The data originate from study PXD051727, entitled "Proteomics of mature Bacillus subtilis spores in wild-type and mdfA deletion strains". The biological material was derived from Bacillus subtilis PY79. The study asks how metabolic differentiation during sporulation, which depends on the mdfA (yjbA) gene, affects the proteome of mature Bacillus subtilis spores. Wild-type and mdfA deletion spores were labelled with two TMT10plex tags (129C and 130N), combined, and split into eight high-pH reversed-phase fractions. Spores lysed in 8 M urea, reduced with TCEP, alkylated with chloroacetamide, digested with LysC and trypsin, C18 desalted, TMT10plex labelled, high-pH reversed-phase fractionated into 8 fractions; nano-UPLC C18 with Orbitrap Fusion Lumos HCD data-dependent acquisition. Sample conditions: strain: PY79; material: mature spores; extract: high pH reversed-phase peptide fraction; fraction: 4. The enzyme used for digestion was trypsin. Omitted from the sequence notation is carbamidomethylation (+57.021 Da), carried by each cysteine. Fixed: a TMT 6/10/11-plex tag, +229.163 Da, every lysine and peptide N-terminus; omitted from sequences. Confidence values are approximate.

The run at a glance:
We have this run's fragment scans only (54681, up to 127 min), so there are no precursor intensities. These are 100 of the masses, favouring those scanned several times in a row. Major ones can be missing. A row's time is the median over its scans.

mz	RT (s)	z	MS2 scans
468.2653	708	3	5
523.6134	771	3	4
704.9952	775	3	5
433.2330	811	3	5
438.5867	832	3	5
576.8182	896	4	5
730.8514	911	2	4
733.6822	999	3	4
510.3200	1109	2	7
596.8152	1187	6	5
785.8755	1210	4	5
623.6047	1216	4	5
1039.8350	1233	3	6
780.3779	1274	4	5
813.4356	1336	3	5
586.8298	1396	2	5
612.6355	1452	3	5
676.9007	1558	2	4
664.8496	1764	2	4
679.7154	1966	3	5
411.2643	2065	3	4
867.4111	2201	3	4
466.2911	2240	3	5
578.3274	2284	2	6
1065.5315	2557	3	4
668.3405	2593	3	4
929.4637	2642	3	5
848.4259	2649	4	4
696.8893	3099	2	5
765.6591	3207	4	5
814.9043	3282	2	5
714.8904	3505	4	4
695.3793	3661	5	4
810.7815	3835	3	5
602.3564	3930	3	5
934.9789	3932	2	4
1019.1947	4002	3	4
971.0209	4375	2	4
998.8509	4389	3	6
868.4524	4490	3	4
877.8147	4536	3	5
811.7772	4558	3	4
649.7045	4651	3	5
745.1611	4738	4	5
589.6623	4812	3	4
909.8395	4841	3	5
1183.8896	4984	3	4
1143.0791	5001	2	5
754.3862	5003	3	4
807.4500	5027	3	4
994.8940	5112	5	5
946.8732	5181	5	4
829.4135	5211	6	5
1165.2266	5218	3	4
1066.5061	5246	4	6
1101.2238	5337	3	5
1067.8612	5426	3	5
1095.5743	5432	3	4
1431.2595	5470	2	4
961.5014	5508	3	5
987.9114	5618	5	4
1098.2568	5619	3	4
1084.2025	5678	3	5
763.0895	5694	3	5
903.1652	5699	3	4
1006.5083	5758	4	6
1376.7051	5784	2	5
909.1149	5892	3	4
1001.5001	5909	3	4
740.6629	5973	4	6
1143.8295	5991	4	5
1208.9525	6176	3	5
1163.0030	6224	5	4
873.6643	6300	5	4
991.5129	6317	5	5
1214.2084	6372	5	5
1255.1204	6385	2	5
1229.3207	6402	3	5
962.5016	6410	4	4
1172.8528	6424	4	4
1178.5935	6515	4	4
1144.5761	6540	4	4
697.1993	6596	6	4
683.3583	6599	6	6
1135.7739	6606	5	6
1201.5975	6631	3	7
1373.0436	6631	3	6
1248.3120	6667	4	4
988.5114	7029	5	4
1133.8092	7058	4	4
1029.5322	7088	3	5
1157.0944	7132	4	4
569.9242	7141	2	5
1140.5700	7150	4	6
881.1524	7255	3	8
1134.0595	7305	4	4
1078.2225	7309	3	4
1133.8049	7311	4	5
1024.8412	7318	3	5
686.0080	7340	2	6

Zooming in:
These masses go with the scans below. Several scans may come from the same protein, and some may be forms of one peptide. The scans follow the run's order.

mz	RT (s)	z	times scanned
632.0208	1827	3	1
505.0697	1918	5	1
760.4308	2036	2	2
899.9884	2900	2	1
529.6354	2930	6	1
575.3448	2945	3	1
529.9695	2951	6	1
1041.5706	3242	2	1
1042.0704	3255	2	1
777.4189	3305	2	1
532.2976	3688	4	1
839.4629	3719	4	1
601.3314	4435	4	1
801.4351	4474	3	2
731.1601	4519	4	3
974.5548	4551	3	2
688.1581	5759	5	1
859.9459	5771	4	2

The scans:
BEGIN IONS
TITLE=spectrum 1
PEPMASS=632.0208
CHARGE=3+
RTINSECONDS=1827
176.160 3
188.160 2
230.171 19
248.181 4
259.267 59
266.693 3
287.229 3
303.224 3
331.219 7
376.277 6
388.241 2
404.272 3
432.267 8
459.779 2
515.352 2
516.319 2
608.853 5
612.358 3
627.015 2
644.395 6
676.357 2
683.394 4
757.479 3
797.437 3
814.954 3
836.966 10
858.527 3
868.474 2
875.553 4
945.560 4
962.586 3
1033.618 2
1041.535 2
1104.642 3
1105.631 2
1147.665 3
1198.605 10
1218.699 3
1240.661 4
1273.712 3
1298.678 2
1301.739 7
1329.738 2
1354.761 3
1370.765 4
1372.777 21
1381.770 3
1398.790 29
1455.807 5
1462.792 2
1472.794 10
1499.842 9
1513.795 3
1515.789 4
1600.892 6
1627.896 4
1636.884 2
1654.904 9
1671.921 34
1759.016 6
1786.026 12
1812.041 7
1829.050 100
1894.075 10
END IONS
Labelled peaks: 230.171 is cleaved tag | 266.693 is y2(2+) | 303.224 is a1 | 331.219 is b1 | 376.277 is y1 | 404.272 is a2 | 432.267 is b2 | 515.352 is y2-17 | 612.358 is b4-64 | 644.395 is y3-17 | 676.357 is b4 | 683.394 is b5-64 | 757.479 is y4-17 | 797.437 is b6-64 | 858.527 is y5-17 | 868.474 is b7-64 | 875.553 is y5 | 945.560 is y6-17 | 962.586 is y6 | 1033.618 is y7 | 1147.665 is y8 | 1218.699 is y9 | 1298.678 is b11-64 | 1301.739 is y10-64 | 1398.790 is y11-64 | 1462.792 is y11 | 1499.842 is y12-64
Shortlist:
1. TTPM(ox)ANASTIERK	highly likely
From: Large ribosomal subunit protein uL13 (rplM, P70974)

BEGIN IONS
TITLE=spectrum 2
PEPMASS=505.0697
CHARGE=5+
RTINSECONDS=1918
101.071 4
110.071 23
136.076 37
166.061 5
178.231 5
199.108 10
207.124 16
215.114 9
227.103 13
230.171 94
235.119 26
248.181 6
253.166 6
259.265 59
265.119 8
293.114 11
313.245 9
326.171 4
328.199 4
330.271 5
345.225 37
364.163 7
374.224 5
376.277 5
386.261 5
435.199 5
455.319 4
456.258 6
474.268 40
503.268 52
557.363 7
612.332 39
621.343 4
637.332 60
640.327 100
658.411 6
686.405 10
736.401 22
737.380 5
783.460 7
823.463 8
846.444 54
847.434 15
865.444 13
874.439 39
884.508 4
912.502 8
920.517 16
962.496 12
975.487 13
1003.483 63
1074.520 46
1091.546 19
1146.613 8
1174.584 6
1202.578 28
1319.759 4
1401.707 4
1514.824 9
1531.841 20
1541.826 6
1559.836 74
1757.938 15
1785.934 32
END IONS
Labelled peaks: 101.071 is Imm-Q | 110.071 is Imm-H | 136.076 is Imm-Y | 199.108 is int(PE-28) | 207.124 is int(HP-28) | 215.114 is y2-17 | 227.103 is int(PE) | 230.171 is cleaved tag | 235.119 is int(HP) | 265.119 is int(YE-28) | 293.114 is int(YE) | 326.171 is int(PEV) | 328.199 is y3-17 | 345.225 is y3 | 364.163 is int(EHP) | 374.224 is b2 | 435.199 is int(PHEA) | 455.319 is int(KP) | 456.258 is y4-18 | 474.268 is y4 | 503.268 is b3 | 557.363 is int(AQK) | 612.332 is a4 | 637.332 is y5 | 640.327 is b4 | 686.405 is int(EAQK) | 736.401 is y6 | 737.380 is b5 | 846.444 is a6 | 847.434 is y7-18 | 865.444 is y7 | 874.439 is b6 | 920.517 is int(PHEAQK) | 962.496 is y8 | 975.487 is a7 | 1003.483 is b7 | 1074.520 is b8 | 1174.584 is a9 | 1202.578 is b9 | 1319.759 is y9 | 1531.841 is a10 | 1541.826 is b10-18 | 1559.836 is b10 | 1757.938 is a12 | 1785.934 is b12
Shortlist:
1. GSEHPHEAQKPEVYELRG	almost certain
From: Large ribosomal subunit protein uL13 (rplM, P70974)

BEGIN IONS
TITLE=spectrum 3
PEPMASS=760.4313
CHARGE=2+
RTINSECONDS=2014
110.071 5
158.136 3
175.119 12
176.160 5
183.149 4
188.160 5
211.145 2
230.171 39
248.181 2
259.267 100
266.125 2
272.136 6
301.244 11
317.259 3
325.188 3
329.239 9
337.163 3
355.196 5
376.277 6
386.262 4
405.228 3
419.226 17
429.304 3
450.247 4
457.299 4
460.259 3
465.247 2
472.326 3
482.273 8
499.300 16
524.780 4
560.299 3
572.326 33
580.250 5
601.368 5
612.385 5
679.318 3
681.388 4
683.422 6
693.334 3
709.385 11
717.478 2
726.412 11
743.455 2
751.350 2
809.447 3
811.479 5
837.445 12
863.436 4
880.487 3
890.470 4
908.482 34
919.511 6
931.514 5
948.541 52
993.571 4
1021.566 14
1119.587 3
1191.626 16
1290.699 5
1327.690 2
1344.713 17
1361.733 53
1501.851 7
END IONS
Labelled peaks: 175.119 is y1 | 230.171 is cleaved tag | 460.259 is b4(2+) | 472.326 is y4 | 524.780 is b5(2+) | 560.299 is b6(2+) | 601.368 is y5 | 919.511 is b4 | 1119.587 is b6
Shortlist:
1. KGCDEALLR	highly likely
From: 23S rRNA (uracil-C(5))-methyltransferase RlmCD (rlmCD, O31503)

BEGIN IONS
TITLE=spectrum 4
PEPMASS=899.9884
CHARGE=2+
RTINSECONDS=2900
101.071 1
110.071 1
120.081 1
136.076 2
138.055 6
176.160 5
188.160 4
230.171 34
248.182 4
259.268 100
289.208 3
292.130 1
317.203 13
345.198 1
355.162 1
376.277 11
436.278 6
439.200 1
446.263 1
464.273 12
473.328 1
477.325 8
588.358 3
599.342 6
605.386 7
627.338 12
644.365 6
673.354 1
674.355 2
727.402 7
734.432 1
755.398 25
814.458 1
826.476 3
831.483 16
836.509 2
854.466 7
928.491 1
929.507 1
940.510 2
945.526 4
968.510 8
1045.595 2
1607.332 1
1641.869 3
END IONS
Labelled peaks: 101.071 is Imm-Q | 120.081 is Imm-F | 136.076 is Imm-Y | 230.171 is cleaved tag | 289.208 is a1 | 292.130 is int(YQ) | 317.203 is b1 | 355.162 is int(PEQ) | 376.277 is y1 | 436.278 is a2 | 439.200 is int(FYQ) | 446.263 is b2-18 | 464.273 is b2 | 477.325 is y2 | 588.358 is y3-17 | 599.342 is a3 | 605.386 is y3 | 627.338 is b3 | 727.402 is a4 | 734.432 is y4 | 755.398 is b4 | 814.458 is y5-17 | 826.476 is a5 | 831.483 is y5 | 854.466 is b5 | 940.510 is a6 | 945.526 is y6 | 968.510 is b6
Shortlist:
1. SFYQVNPEQTK	almost certain
From: 23S rRNA (uracil-C(5))-methyltransferase RlmCD (rlmCD, O31503)

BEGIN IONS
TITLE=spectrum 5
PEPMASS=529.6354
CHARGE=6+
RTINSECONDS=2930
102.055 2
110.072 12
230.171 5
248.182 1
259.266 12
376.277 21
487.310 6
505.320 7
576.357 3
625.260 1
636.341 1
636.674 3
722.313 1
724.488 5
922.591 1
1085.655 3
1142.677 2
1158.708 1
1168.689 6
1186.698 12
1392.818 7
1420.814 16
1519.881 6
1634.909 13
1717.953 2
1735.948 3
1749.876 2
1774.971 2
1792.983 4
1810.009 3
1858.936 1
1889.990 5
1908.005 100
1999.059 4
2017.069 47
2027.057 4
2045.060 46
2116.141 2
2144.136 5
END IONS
Labelled peaks: 102.055 is Imm-E | 110.072 is Imm-H | 230.171 is cleaved tag | 376.277 is y1 | 487.310 is y2-18 | 505.320 is y2 | 576.357 is y3 | 636.674 is b13(3+) | 724.488 is b2 | 922.591 is b4 | 1085.655 is b5 | 1158.708 is a6 | 1168.689 is b6-18 | 1186.698 is b6 | 1392.818 is a8 | 1420.814 is b8 | 1519.881 is b9 | 1634.909 is b10 | 1717.953 is b11-18 | 1735.948 is b11 | 1774.971 is b12-18 | 1792.983 is b12 | 1889.990 is b13-18 | 1908.005 is b13 | 2017.069 is a14 | 2027.057 is b14-18 | 2045.060 is b14 | 2116.141 is a15 | 2144.136 is b15
Shortlist:
1. HKPTYTPHVDTGDHVIIINAEK	almost certain
From: Large ribosomal subunit protein uL13 (rplM, P70974)

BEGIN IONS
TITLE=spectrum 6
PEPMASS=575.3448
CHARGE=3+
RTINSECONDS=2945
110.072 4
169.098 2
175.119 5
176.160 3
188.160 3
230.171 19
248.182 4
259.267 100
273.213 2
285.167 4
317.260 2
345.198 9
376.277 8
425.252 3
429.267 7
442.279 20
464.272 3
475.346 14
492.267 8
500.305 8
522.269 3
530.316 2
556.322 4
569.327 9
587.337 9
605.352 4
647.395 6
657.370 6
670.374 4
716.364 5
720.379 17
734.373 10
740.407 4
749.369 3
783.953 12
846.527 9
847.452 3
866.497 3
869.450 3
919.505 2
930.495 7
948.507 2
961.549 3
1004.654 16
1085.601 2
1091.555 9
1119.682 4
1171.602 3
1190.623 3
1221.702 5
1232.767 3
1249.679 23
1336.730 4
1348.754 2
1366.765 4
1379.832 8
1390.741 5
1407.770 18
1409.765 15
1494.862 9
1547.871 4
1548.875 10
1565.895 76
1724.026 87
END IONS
Labelled peaks: 230.171 is cleaved tag | 345.198 is b1 | 376.277 is y1 | 464.272 is a2 | 475.346 is y2 | 492.267 is b2 | 530.316 is b5-18(2+) | 587.337 is b3-18 | 605.352 is b3 | 647.395 is y4 | 720.379 is b4 | 1004.654 is y5 | 1119.682 is y6 | 1232.767 is y7 | 1249.679 is b7 | 1348.754 is b8 | 1379.832 is y8 | 1724.026 is p
Shortlist:
1. DFIDKGDVK	almost certain
From: Disulfide bond formation protein D (bdbD, O32218)

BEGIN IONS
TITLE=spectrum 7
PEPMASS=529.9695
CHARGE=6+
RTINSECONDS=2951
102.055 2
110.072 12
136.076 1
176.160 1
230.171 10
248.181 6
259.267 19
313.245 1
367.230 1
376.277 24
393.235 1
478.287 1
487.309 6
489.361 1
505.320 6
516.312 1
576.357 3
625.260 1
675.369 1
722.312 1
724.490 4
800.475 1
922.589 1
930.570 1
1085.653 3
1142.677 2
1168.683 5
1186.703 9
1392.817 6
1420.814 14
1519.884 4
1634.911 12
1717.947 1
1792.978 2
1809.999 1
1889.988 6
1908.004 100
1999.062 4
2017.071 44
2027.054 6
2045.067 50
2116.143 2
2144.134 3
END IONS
Labelled peaks: 102.055 is Imm-E | 110.072 is Imm-H | 136.076 is Imm-Y | 230.171 is cleaved tag | 367.230 is b1 | 376.277 is y1 | 487.309 is y2-18 | 505.320 is y2 | 576.357 is y3 | 724.490 is b2 | 922.589 is b4 | 1085.653 is b5 | 1168.683 is b6-18 | 1186.703 is b6 | 1392.817 is a8 | 1420.814 is b8 | 1519.884 is b9 | 1634.911 is b10 | 1717.947 is b11-18 | 1792.978 is b12 | 1889.988 is b13-18 | 1908.004 is b13 | 2017.071 is a14 | 2027.054 is b14-18 | 2045.067 is b14 | 2116.143 is a15 | 2144.134 is b15
Shortlist:
1. HKPTYTPHVDTGDHVIIINAEK picked at isotope +2	highly likely
From: Large ribosomal subunit protein uL13 (rplM, P70974)

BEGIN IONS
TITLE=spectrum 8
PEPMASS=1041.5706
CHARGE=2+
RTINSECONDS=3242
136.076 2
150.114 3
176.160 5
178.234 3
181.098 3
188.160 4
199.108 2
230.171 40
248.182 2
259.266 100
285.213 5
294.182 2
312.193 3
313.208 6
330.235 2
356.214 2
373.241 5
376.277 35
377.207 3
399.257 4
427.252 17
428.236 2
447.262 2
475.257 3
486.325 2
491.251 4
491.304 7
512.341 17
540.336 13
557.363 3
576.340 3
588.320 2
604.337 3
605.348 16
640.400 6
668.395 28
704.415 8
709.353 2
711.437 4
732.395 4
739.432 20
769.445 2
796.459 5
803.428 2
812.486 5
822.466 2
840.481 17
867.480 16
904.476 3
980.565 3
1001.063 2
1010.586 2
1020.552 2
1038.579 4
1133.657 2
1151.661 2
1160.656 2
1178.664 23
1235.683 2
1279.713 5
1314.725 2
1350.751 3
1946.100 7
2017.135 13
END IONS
Labelled peaks: 136.076 is Imm-Y | 230.171 is cleaved tag | 294.182 is int(PTI-18) | 312.193 is int(PTI) | 376.277 is y1 | 377.207 is b1 | 427.252 is b2-64 | 475.257 is int(PTIY) | 491.251 is b2 | 491.304 is y2 | 540.336 is b3-64 | 576.340 is a3 | 588.320 is y3-17 | 604.337 is b3 | 605.348 is y3 | 668.395 is b4-64 | 704.415 is y4 | 732.395 is b4 | 739.432 is b5-64 | 796.459 is y12(2+) | 803.428 is b5 | 840.481 is b6-64 | 867.480 is y5 | 904.476 is b6 | 980.565 is y6 | 1038.579 is b8-64 | 1151.661 is b9-64 | 1160.656 is y8-18 | 1178.664 is y8 | 1279.713 is y9 | 1314.725 is b10-64 | 1350.751 is y10
Shortlist:
1. M(ox)NIQATPTIYVNDK	almost certain
From: Disulfide bond formation protein D (bdbD, O32218)

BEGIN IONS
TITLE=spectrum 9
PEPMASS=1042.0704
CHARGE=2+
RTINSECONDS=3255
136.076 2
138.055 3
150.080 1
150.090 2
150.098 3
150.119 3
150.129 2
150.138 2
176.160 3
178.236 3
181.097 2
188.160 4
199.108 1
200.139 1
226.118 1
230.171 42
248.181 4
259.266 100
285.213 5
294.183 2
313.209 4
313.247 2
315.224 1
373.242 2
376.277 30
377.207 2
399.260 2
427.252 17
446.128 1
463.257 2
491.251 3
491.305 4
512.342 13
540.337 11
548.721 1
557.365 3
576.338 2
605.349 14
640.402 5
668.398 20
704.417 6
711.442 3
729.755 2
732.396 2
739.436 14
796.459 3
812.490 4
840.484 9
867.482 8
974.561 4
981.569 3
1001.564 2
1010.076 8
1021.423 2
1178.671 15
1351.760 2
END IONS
Labelled peaks: 136.076 is Imm-Y | 230.171 is cleaved tag | 376.277 is y1 | 377.207 is b1 | 427.252 is b2-64 | 463.257 is a2 | 491.251 is b2 | 491.305 is y2 | 540.337 is b3-64 | 576.338 is a3 | 605.349 is y3 | 668.398 is b4-64 | 704.417 is y4 | 732.396 is b4 | 739.436 is b5-64 | 796.459 is y12(2+) | 840.484 is b6-64 | 867.482 is y5 | 1178.671 is y8
Shortlist:
1. M(ox)NIQATPTIYVNDK picked at isotope +1	almost certain
From: Disulfide bond formation protein D (bdbD, O32218)

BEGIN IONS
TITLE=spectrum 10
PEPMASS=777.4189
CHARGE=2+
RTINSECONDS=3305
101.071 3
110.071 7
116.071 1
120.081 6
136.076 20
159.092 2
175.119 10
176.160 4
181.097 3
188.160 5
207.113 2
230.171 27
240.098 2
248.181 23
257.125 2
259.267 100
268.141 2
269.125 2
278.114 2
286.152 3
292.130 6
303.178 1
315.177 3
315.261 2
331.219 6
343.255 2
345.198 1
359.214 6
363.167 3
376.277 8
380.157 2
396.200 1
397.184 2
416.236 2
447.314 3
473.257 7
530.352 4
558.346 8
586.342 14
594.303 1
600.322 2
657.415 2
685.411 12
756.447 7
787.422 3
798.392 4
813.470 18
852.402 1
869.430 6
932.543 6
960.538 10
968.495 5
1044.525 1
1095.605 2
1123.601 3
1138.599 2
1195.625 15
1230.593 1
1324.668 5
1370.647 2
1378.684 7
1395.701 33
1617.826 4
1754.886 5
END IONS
Labelled peaks: 101.071 is Imm-Q | 120.081 is Imm-F | 136.076 is Imm-Y | 175.119 is y1 | 230.171 is cleaved tag | 286.152 is y2-17 | 303.178 is y2 | 331.219 is a1 | 359.214 is b1 | 416.236 is b2 | 473.257 is b3 | 558.346 is a4 | 586.342 is b4 | 594.303 is y4 | 657.415 is a5 | 685.411 is b5 | 756.447 is b6 | 798.392 is y6 | 813.470 is b7 | 852.402 is y7-17 | 869.430 is y7 | 932.543 is a8 | 960.538 is b8 | 968.495 is y8 | 1095.605 is a9 | 1123.601 is b9 | 1138.599 is y10 | 1195.625 is y11
Shortlist:
1. EGGLVAGFYQQR	almost certain
From: 23S rRNA (uracil-C(5))-methyltransferase RlmCD (rlmCD, O31503)

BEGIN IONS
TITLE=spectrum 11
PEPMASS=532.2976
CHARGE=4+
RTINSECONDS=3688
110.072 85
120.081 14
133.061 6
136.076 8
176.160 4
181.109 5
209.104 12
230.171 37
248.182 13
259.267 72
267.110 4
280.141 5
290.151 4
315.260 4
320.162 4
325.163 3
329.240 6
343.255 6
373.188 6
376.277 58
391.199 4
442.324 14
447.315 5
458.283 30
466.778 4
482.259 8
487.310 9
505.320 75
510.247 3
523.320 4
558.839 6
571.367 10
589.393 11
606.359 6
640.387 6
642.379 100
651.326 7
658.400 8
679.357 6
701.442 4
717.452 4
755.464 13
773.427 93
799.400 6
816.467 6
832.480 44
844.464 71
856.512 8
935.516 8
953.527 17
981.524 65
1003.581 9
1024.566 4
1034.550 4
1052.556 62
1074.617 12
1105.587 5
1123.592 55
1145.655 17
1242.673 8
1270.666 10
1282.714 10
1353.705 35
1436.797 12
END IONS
Labelled peaks: 110.072 is Imm-H | 120.081 is Imm-F | 181.109 is int(AH-28) | 209.104 is int(AH) | 230.171 is cleaved tag | 267.110 is int(HE) | 280.141 is int(AHA) | 290.151 is int(AAF) | 315.260 is a1 | 320.162 is int(AFT) | 343.255 is b1 | 376.277 is y1 | 391.199 is int(AAFT) | 458.283 is b2 | 482.259 is b7-18(2+) | 487.310 is y2-18 | 505.320 is y2 | 571.367 is b3 | 640.387 is b4-18 | 642.379 is y3 | 658.400 is b4 | 755.464 is y4 | 773.427 is b5 | 816.467 is a6 | 844.464 is b6 | 856.512 is y5 | 953.527 is a7 | 981.524 is b7 | 1003.581 is y6 | 1024.566 is a8 | 1034.550 is b8-18 | 1052.556 is b8 | 1074.617 is y7 | 1105.587 is b9-18 | 1123.592 is b9 | 1145.655 is y8 | 1242.673 is a10 | 1270.666 is b10 | 1282.714 is y9 | 1353.705 is b11-18
Shortlist:
1. IDLSDAHAAFTIHEK	almost certain
From: Uncharacterized oxidoreductase YjdA (yjdA, O31642)

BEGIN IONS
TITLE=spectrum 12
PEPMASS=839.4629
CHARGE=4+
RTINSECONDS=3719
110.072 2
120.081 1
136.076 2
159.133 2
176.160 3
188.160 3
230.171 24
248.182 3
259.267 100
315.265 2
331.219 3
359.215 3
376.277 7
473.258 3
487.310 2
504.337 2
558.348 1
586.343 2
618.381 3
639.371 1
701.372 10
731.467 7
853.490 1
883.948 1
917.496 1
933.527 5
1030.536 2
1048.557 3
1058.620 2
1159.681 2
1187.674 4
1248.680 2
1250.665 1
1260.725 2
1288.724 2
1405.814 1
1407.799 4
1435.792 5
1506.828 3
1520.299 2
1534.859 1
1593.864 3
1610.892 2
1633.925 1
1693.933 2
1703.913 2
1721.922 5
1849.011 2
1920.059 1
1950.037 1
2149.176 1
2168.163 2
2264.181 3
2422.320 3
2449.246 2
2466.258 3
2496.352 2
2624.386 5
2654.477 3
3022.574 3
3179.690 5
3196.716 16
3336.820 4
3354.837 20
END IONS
Labelled peaks: 120.081 is Imm-F | 230.171 is cleaved tag | 331.219 is a1 | 359.215 is b1 | 376.277 is y1 | 473.258 is b2 | 487.310 is y2-17 | 504.337 is y2 | 558.348 is a3 | 586.343 is b3 | 618.381 is y3 | 701.372 is b4 | 731.467 is y4 | 933.527 is y6 | 1030.536 is y7-18 | 1048.557 is y7 | 1159.681 is a6 | 1187.674 is b6 | 1260.725 is a7 | 1288.724 is b7 | 1405.814 is y8 | 1407.799 is a8 | 1435.792 is b8 | 1506.828 is b9 | 1534.859 is y9 | 1593.864 is b10 | 1633.925 is y10 | 1693.933 is a11 | 1703.913 is b11-18 | 1721.922 is b11 | 1849.011 is y12 | 1920.059 is y13 | 1950.037 is b13 | 2168.163 is y15 | 2422.320 is b15 | 2624.386 is b17 | 2654.477 is y17 | 3354.837 is p
Shortlist:
1. ENLDKETFASQVEKDSDLNQK	almost certain
From: Disulfide bond formation protein D (bdbD, O32218)

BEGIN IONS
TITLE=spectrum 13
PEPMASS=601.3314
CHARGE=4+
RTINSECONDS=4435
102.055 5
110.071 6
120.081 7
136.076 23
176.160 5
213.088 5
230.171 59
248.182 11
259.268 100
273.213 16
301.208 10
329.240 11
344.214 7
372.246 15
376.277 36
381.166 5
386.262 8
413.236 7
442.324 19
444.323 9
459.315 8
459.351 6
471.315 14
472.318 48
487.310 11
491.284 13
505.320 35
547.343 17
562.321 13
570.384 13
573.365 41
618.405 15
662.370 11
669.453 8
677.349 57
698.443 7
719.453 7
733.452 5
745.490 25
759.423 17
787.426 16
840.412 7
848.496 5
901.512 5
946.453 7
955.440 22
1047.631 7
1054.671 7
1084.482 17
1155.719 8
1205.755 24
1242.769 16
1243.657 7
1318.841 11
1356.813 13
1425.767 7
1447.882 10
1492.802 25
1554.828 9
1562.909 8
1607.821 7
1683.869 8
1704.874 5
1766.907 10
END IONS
Labelled peaks: 102.055 is Imm-E | 120.081 is Imm-F | 136.076 is Imm-Y | 230.171 is cleaved tag | 344.214 is b1 | 376.277 is y1 | 487.310 is y2-18 | 491.284 is b2 | 505.320 is y2 | 562.321 is b3 | 618.405 is y3 | 677.349 is b4 | 719.453 is y4 | 840.412 is b5 | 848.496 is y5 | 955.440 is b6 | 1084.482 is b7 | 1205.755 is y6 | 1318.841 is y7 | 1447.882 is y8 | 1554.828 is b9 | 1562.909 is y9 | 1683.869 is b10 | 1766.907 is b11-18
Shortlist:
1. NFADYDEIKETIEK	almost certain
From: Disulfide bond formation protein D (bdbD, O32218)

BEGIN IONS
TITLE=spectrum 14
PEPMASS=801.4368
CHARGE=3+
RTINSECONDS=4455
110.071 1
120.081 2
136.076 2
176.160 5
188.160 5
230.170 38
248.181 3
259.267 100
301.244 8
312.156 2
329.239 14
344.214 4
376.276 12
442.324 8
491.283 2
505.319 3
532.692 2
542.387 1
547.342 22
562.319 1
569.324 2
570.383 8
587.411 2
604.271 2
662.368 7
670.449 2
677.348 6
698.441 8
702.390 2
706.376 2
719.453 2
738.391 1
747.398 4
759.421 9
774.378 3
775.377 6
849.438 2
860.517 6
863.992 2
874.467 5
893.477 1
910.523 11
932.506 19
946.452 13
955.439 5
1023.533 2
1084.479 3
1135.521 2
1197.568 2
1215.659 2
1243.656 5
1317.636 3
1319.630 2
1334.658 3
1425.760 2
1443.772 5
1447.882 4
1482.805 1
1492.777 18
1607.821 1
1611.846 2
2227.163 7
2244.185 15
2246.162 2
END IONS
The same neutral mass as scan 13, at another charge and at about the same time. Recurring here: that scan's b3, b4, b6, b7, y1, y2, y4 and y8.
Labelled peaks: 120.081 is Imm-F | 136.076 is Imm-Y | 230.170 is cleaved tag | 344.214 is b1 | 376.276 is y1 | 491.283 is b2 | 505.319 is y2 | 562.319 is b3 | 677.348 is b4 | 719.453 is y4 | 955.439 is b6 | 1084.479 is b7 | 1197.568 is b8 | 1447.882 is y8
Shortlist:
1. NFADYDEIKETIEK	highly likely
From: Disulfide bond formation protein D (bdbD, O32218)

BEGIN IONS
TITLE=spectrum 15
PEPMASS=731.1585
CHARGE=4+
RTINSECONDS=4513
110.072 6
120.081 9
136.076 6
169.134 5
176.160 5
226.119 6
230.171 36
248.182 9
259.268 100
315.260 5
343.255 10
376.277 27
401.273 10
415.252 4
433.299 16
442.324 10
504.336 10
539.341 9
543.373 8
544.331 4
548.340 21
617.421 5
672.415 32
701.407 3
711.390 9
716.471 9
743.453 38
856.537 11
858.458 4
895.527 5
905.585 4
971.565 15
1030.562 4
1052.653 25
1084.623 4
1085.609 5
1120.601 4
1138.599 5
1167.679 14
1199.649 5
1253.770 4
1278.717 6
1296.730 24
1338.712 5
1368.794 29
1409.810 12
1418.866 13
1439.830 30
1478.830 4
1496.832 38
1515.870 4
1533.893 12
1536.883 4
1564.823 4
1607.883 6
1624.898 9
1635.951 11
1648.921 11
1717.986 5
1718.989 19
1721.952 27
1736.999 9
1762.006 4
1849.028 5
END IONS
Labelled peaks: 120.081 is Imm-F | 136.076 is Imm-Y | 230.171 is cleaved tag | 376.277 is y1 | 415.252 is b2 | 539.341 is y2 | 711.390 is y4 | 858.458 is y5 | 1253.770 is b8 | 1368.794 is b9 | 1439.830 is b10 | 1536.883 is b11 | 1635.951 is b12 | 1718.989 is b13-18 | 1736.999 is b13
Shortlist:
1. GQPVLGKDDAPVTVVEFGDYK	almost certain
From: Disulfide bond formation protein D (bdbD, O32218)

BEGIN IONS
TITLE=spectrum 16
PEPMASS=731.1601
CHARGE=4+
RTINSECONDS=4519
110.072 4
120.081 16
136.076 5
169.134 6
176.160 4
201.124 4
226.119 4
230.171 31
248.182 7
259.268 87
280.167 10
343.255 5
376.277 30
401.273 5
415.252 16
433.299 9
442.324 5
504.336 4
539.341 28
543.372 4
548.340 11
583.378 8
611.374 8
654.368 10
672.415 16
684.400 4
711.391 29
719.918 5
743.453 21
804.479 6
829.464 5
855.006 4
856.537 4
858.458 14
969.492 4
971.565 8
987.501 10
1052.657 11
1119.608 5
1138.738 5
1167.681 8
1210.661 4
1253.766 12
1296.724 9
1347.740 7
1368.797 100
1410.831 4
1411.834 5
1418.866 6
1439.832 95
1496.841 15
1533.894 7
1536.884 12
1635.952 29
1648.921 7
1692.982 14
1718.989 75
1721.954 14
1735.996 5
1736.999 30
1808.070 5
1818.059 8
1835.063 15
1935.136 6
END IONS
The same precursor as scan 15 and at about the same time. The peaks in common include scan 15's b10, b11, b12, b13, y1, y2, y4 and y5.
Labelled peaks: 120.081 is Imm-F | 136.076 is Imm-Y | 201.124 is int(VT) | 226.119 is int(QP) | 230.171 is cleaved tag | 376.277 is y1 | 415.252 is b2 | 539.341 is y2 | 583.378 is a4 | 611.374 is b4 | 654.368 is y3 | 711.391 is y4 | 858.458 is y5 | 969.492 is y6-18 | 987.501 is y6 | 1138.738 is b7 | 1253.766 is b8 | 1368.797 is b9 | 1411.834 is a10 | 1439.832 is b10 | 1536.884 is b11 | 1635.952 is b12 | 1718.989 is b13-18 | 1736.999 is b13 | 1818.059 is b14-18 | 1935.136 is b15
Shortlist:
1. GQPVLGKDDAPVTVVEFGDYK	almost certain
From: Disulfide bond formation protein D (bdbD, O32218)

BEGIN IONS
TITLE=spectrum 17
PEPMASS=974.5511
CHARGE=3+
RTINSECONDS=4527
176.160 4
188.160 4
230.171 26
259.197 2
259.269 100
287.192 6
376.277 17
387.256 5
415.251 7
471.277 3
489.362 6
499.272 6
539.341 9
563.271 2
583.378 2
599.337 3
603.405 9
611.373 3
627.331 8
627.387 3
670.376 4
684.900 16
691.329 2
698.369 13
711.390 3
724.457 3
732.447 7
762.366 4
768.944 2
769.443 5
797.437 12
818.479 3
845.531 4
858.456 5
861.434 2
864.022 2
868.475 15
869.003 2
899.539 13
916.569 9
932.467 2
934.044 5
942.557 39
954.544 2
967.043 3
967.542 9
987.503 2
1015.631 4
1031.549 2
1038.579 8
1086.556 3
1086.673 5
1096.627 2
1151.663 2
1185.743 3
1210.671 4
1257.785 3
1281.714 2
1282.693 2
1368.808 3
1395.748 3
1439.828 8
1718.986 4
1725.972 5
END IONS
Same neutral mass as scan 16, in a different charge state and at about the same time. Shared peaks include that scan's b2, b4, b10, y1, y2, y4, y5 and y6.
Labelled peaks: 230.171 is cleaved tag | 259.197 is a1 | 287.192 is b1 | 376.277 is y1 | 387.256 is a2 | 415.251 is b2 | 539.341 is y2 | 583.378 is a4 | 611.373 is b4 | 627.387 is b8(2+) | 684.900 is b9(2+) | 711.390 is y4 | 724.457 is b5 | 768.944 is b11(2+) | 818.479 is b12(2+) | 858.456 is y5 | 869.003 is b13(2+) | 987.503 is y6 | 1439.828 is b10 | 1718.986 is b13-18
Shortlist:
1. GQPVLGKDDAPVTVVEFGDYK	highly likely
From: Disulfide bond formation protein D (bdbD, O32218)
Apparently also in the isolation window: GM(ox)EQAVAVAIENLK/2 at m/z 974.05, with 489.362 is y2 | 563.271 is b3 | 603.405 is y3 | 691.329 is b4 | 732.447 is y4 | 762.366 is b5 | 845.531 is y5 | 861.434 is b6 | 916.569 is y6 | 1015.631 is y7 | 1086.673 is y8 | 1185.743 is y9

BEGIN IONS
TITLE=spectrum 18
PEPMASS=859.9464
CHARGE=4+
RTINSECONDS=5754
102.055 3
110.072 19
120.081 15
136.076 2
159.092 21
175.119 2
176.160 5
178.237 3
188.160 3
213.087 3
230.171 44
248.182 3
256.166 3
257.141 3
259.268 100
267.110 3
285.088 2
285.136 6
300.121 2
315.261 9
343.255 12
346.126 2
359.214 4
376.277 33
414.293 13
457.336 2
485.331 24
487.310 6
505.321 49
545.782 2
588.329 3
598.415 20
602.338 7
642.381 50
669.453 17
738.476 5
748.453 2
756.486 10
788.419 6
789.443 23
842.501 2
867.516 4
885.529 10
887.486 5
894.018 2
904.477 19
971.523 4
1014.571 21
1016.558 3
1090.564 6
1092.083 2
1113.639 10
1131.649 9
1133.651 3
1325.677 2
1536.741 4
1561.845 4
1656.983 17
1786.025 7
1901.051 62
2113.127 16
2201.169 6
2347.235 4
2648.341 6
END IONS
Labelled peaks: 102.055 is Imm-E | 110.072 is Imm-H | 120.081 is Imm-F | 159.092 is Imm-W | 213.087 is int(DP) | 230.171 is cleaved tag | 256.166 is int(AAL) | 257.141 is int(FH-28) | 267.110 is int(HE) | 285.136 is int(FH) | 300.121 is int(PDS) | 315.261 is a1 | 343.255 is b1 | 346.126 is int(SEE) | 376.277 is y1 | 414.293 is b2 | 457.336 is a3 | 485.331 is b3 | 487.310 is y2-18 | 505.321 is y2 | 545.782 is y6(2+) | 598.415 is b4 | 602.338 is int(KED) | 642.381 is y3 | 669.453 is b5 | 738.476 is b6-18 | 756.486 is b6 | 788.419 is int(WKED) | 789.443 is y4 | 867.516 is b7-18 | 885.529 is b7 | 904.477 is y5 | 1014.571 is b8 | 1090.564 is y6 | 1092.083 is b16-17(2+) | 1113.639 is b9 | 1536.741 is y10 | 1656.983 is b11 | 1786.025 is b12 | 1901.051 is b13 | 2113.127 is b15 | 2347.235 is b17 | 2648.341 is b19
Shortlist:
1. LAALASEEVWKEDPDSFWDFHEK	almost certain
From: Disulfide bond formation protein D (bdbD, O32218)

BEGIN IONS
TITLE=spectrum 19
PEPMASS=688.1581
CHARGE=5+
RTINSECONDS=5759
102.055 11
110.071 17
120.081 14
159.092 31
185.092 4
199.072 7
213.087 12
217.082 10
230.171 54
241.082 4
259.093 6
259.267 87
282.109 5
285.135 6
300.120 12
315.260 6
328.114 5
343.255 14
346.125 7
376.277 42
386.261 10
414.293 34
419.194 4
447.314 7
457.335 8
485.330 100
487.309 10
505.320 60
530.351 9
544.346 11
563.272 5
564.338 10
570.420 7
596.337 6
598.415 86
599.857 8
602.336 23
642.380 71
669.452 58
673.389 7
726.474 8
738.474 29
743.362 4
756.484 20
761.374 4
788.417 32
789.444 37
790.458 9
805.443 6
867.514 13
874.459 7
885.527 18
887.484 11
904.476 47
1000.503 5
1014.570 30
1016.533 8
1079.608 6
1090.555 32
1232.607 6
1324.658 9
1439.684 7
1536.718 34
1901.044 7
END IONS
The same neutral mass as scan 18, at another charge and at about the same time. Shared peaks include that scan's b8, b13, y1, y2, y3, y4, y5 and y6.
Labelled peaks: 102.055 is Imm-E | 110.071 is Imm-H | 120.081 is Imm-F | 159.092 is Imm-W | 185.092 is int(DP-28) | 199.072 is int(SE-18) | 213.087 is int(DP) | 217.082 is int(SE) | 230.171 is cleaved tag | 241.082 is int(EE-18) | 259.093 is int(EE) | 282.109 is int(PDS-18) | 285.135 is int(FH) | 300.120 is int(PDS) | 315.260 is a1 | 328.114 is int(DPD) | 343.255 is b1 | 346.125 is int(SEE) | 376.277 is y1 | 414.293 is b2 | 457.335 is a3 | 485.330 is b3 | 487.309 is y2-18 | 505.320 is y2 | 544.346 is int(WK) | 570.420 is a4 | 598.415 is b4 | 602.336 is int(KED) | 642.380 is y3 | 669.452 is b5 | 673.389 is int(WKE) | 738.474 is b6-18 | 756.484 is b6 | 788.417 is int(WKED) | 789.444 is y4 | 867.514 is b7-18 | 885.527 is b7 | 904.476 is y5 | 1014.570 is b8 | 1090.555 is y6 | 1324.658 is y8 | 1439.684 is y9 | 1901.044 is b13
Shortlist:
1. LAALASEEVWKEDPDSFWDFHEK	almost certain
From: Disulfide bond formation protein D (bdbD, O32218)

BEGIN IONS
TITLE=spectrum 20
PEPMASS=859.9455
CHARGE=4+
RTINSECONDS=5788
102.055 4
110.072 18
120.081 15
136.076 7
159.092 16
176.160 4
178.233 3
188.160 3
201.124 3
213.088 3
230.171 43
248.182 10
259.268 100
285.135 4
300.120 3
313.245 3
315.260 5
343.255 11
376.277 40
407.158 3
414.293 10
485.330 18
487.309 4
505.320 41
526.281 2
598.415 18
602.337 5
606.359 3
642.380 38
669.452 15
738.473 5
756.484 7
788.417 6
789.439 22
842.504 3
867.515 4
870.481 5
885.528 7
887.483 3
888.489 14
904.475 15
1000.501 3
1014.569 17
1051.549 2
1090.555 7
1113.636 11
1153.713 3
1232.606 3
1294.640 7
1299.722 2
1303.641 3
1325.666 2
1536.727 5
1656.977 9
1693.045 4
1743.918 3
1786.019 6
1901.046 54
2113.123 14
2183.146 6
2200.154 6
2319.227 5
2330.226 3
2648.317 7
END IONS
The same neutral mass as scan 19, at another charge and at about the same time. Shared peaks include that scan's b7, b8, b13, y1, y2, y3, y5 and y6.
Labelled peaks: 102.055 is Imm-E | 110.072 is Imm-H | 120.081 is Imm-F | 159.092 is Imm-W | 213.088 is int(DP) | 230.171 is cleaved tag | 285.135 is int(FH) | 300.120 is int(PDS) | 315.260 is a1 | 343.255 is b1 | 376.277 is y1 | 414.293 is b2 | 485.330 is b3 | 487.309 is y2-18 | 505.320 is y2 | 598.415 is b4 | 602.337 is int(KED) | 642.380 is y3 | 669.452 is b5 | 738.473 is b6-18 | 756.484 is b6 | 788.417 is int(WKED) | 867.515 is b7-18 | 885.528 is b7 | 904.475 is y5 | 1014.569 is b8 | 1090.555 is y6 | 1113.636 is b9 | 1299.722 is b10 | 1536.727 is y10 | 1656.977 is b11 | 1786.019 is b12 | 1901.046 is b13 | 2113.123 is b15 | 2183.146 is b16-17 | 2200.154 is b16 | 2648.317 is b19
Shortlist:
1. LAALASEEVWKEDPDSFWDFHEK	almost certain
From: Disulfide bond formation protein D (bdbD, O32218)

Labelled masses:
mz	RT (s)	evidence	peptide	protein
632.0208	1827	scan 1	TTPM(ox)ANASTIERK	rplM
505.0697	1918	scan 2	GSEHPHEAQKPEVYELRG	rplM
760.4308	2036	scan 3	KGCDEALLR	rlmCD
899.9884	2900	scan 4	SFYQVNPEQTK	rlmCD
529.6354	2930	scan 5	HKPTYTPHVDTGDHVIIINAEK	rplM
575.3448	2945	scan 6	DFIDKGDVK	bdbD
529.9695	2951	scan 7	HKPTYTPHVDTGDHVIIINAEK picked at isotope +2	rplM
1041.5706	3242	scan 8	M(ox)NIQATPTIYVNDK	bdbD
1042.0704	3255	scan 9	M(ox)NIQATPTIYVNDK picked at isotope +1	bdbD
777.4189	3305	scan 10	EGGLVAGFYQQR	rlmCD
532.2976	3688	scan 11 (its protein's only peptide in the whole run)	IDLSDAHAAFTIHEK	yjdA (rests on one peptide)
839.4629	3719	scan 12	ENLDKETFASQVEKDSDLNQK	bdbD
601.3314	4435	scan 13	NFADYDEIKETIEK	bdbD
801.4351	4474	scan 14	NFADYDEIKETIEK	bdbD
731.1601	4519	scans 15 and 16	GQPVLGKDDAPVTVVEFGDYK	bdbD
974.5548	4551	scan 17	GQPVLGKDDAPVTVVEFGDYK	bdbD
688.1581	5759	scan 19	LAALASEEVWKEDPDSFWDFHEK	bdbD
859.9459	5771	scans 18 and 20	LAALASEEVWKEDPDSFWDFHEK	bdbD

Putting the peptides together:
- Scans 1, 2, 5 and 7: 3 peptides of Large ribosomal subunit protein uL13 (rplM, P70974). These scans cover residues 3-15, 41-62 and 128-145 of its 145 residues.
- Scans 3, 4 and 10: 3 peptides of 23S rRNA (uracil-C(5))-methyltransferase RlmCD (rlmCD, O31503). These scans cover residues 145-156, 287-297 and 392-400 of its 459 residues.
- Scans 6, 8, 9, 12, 13, 14, 15, 16, 17, 18, 19 and 20: 6 peptides of Disulfide bond formation protein D (bdbD, O32218). These scans cover residues 48-68, 86-94, 109-131, 166-200 and 204-217 of its 222 residues.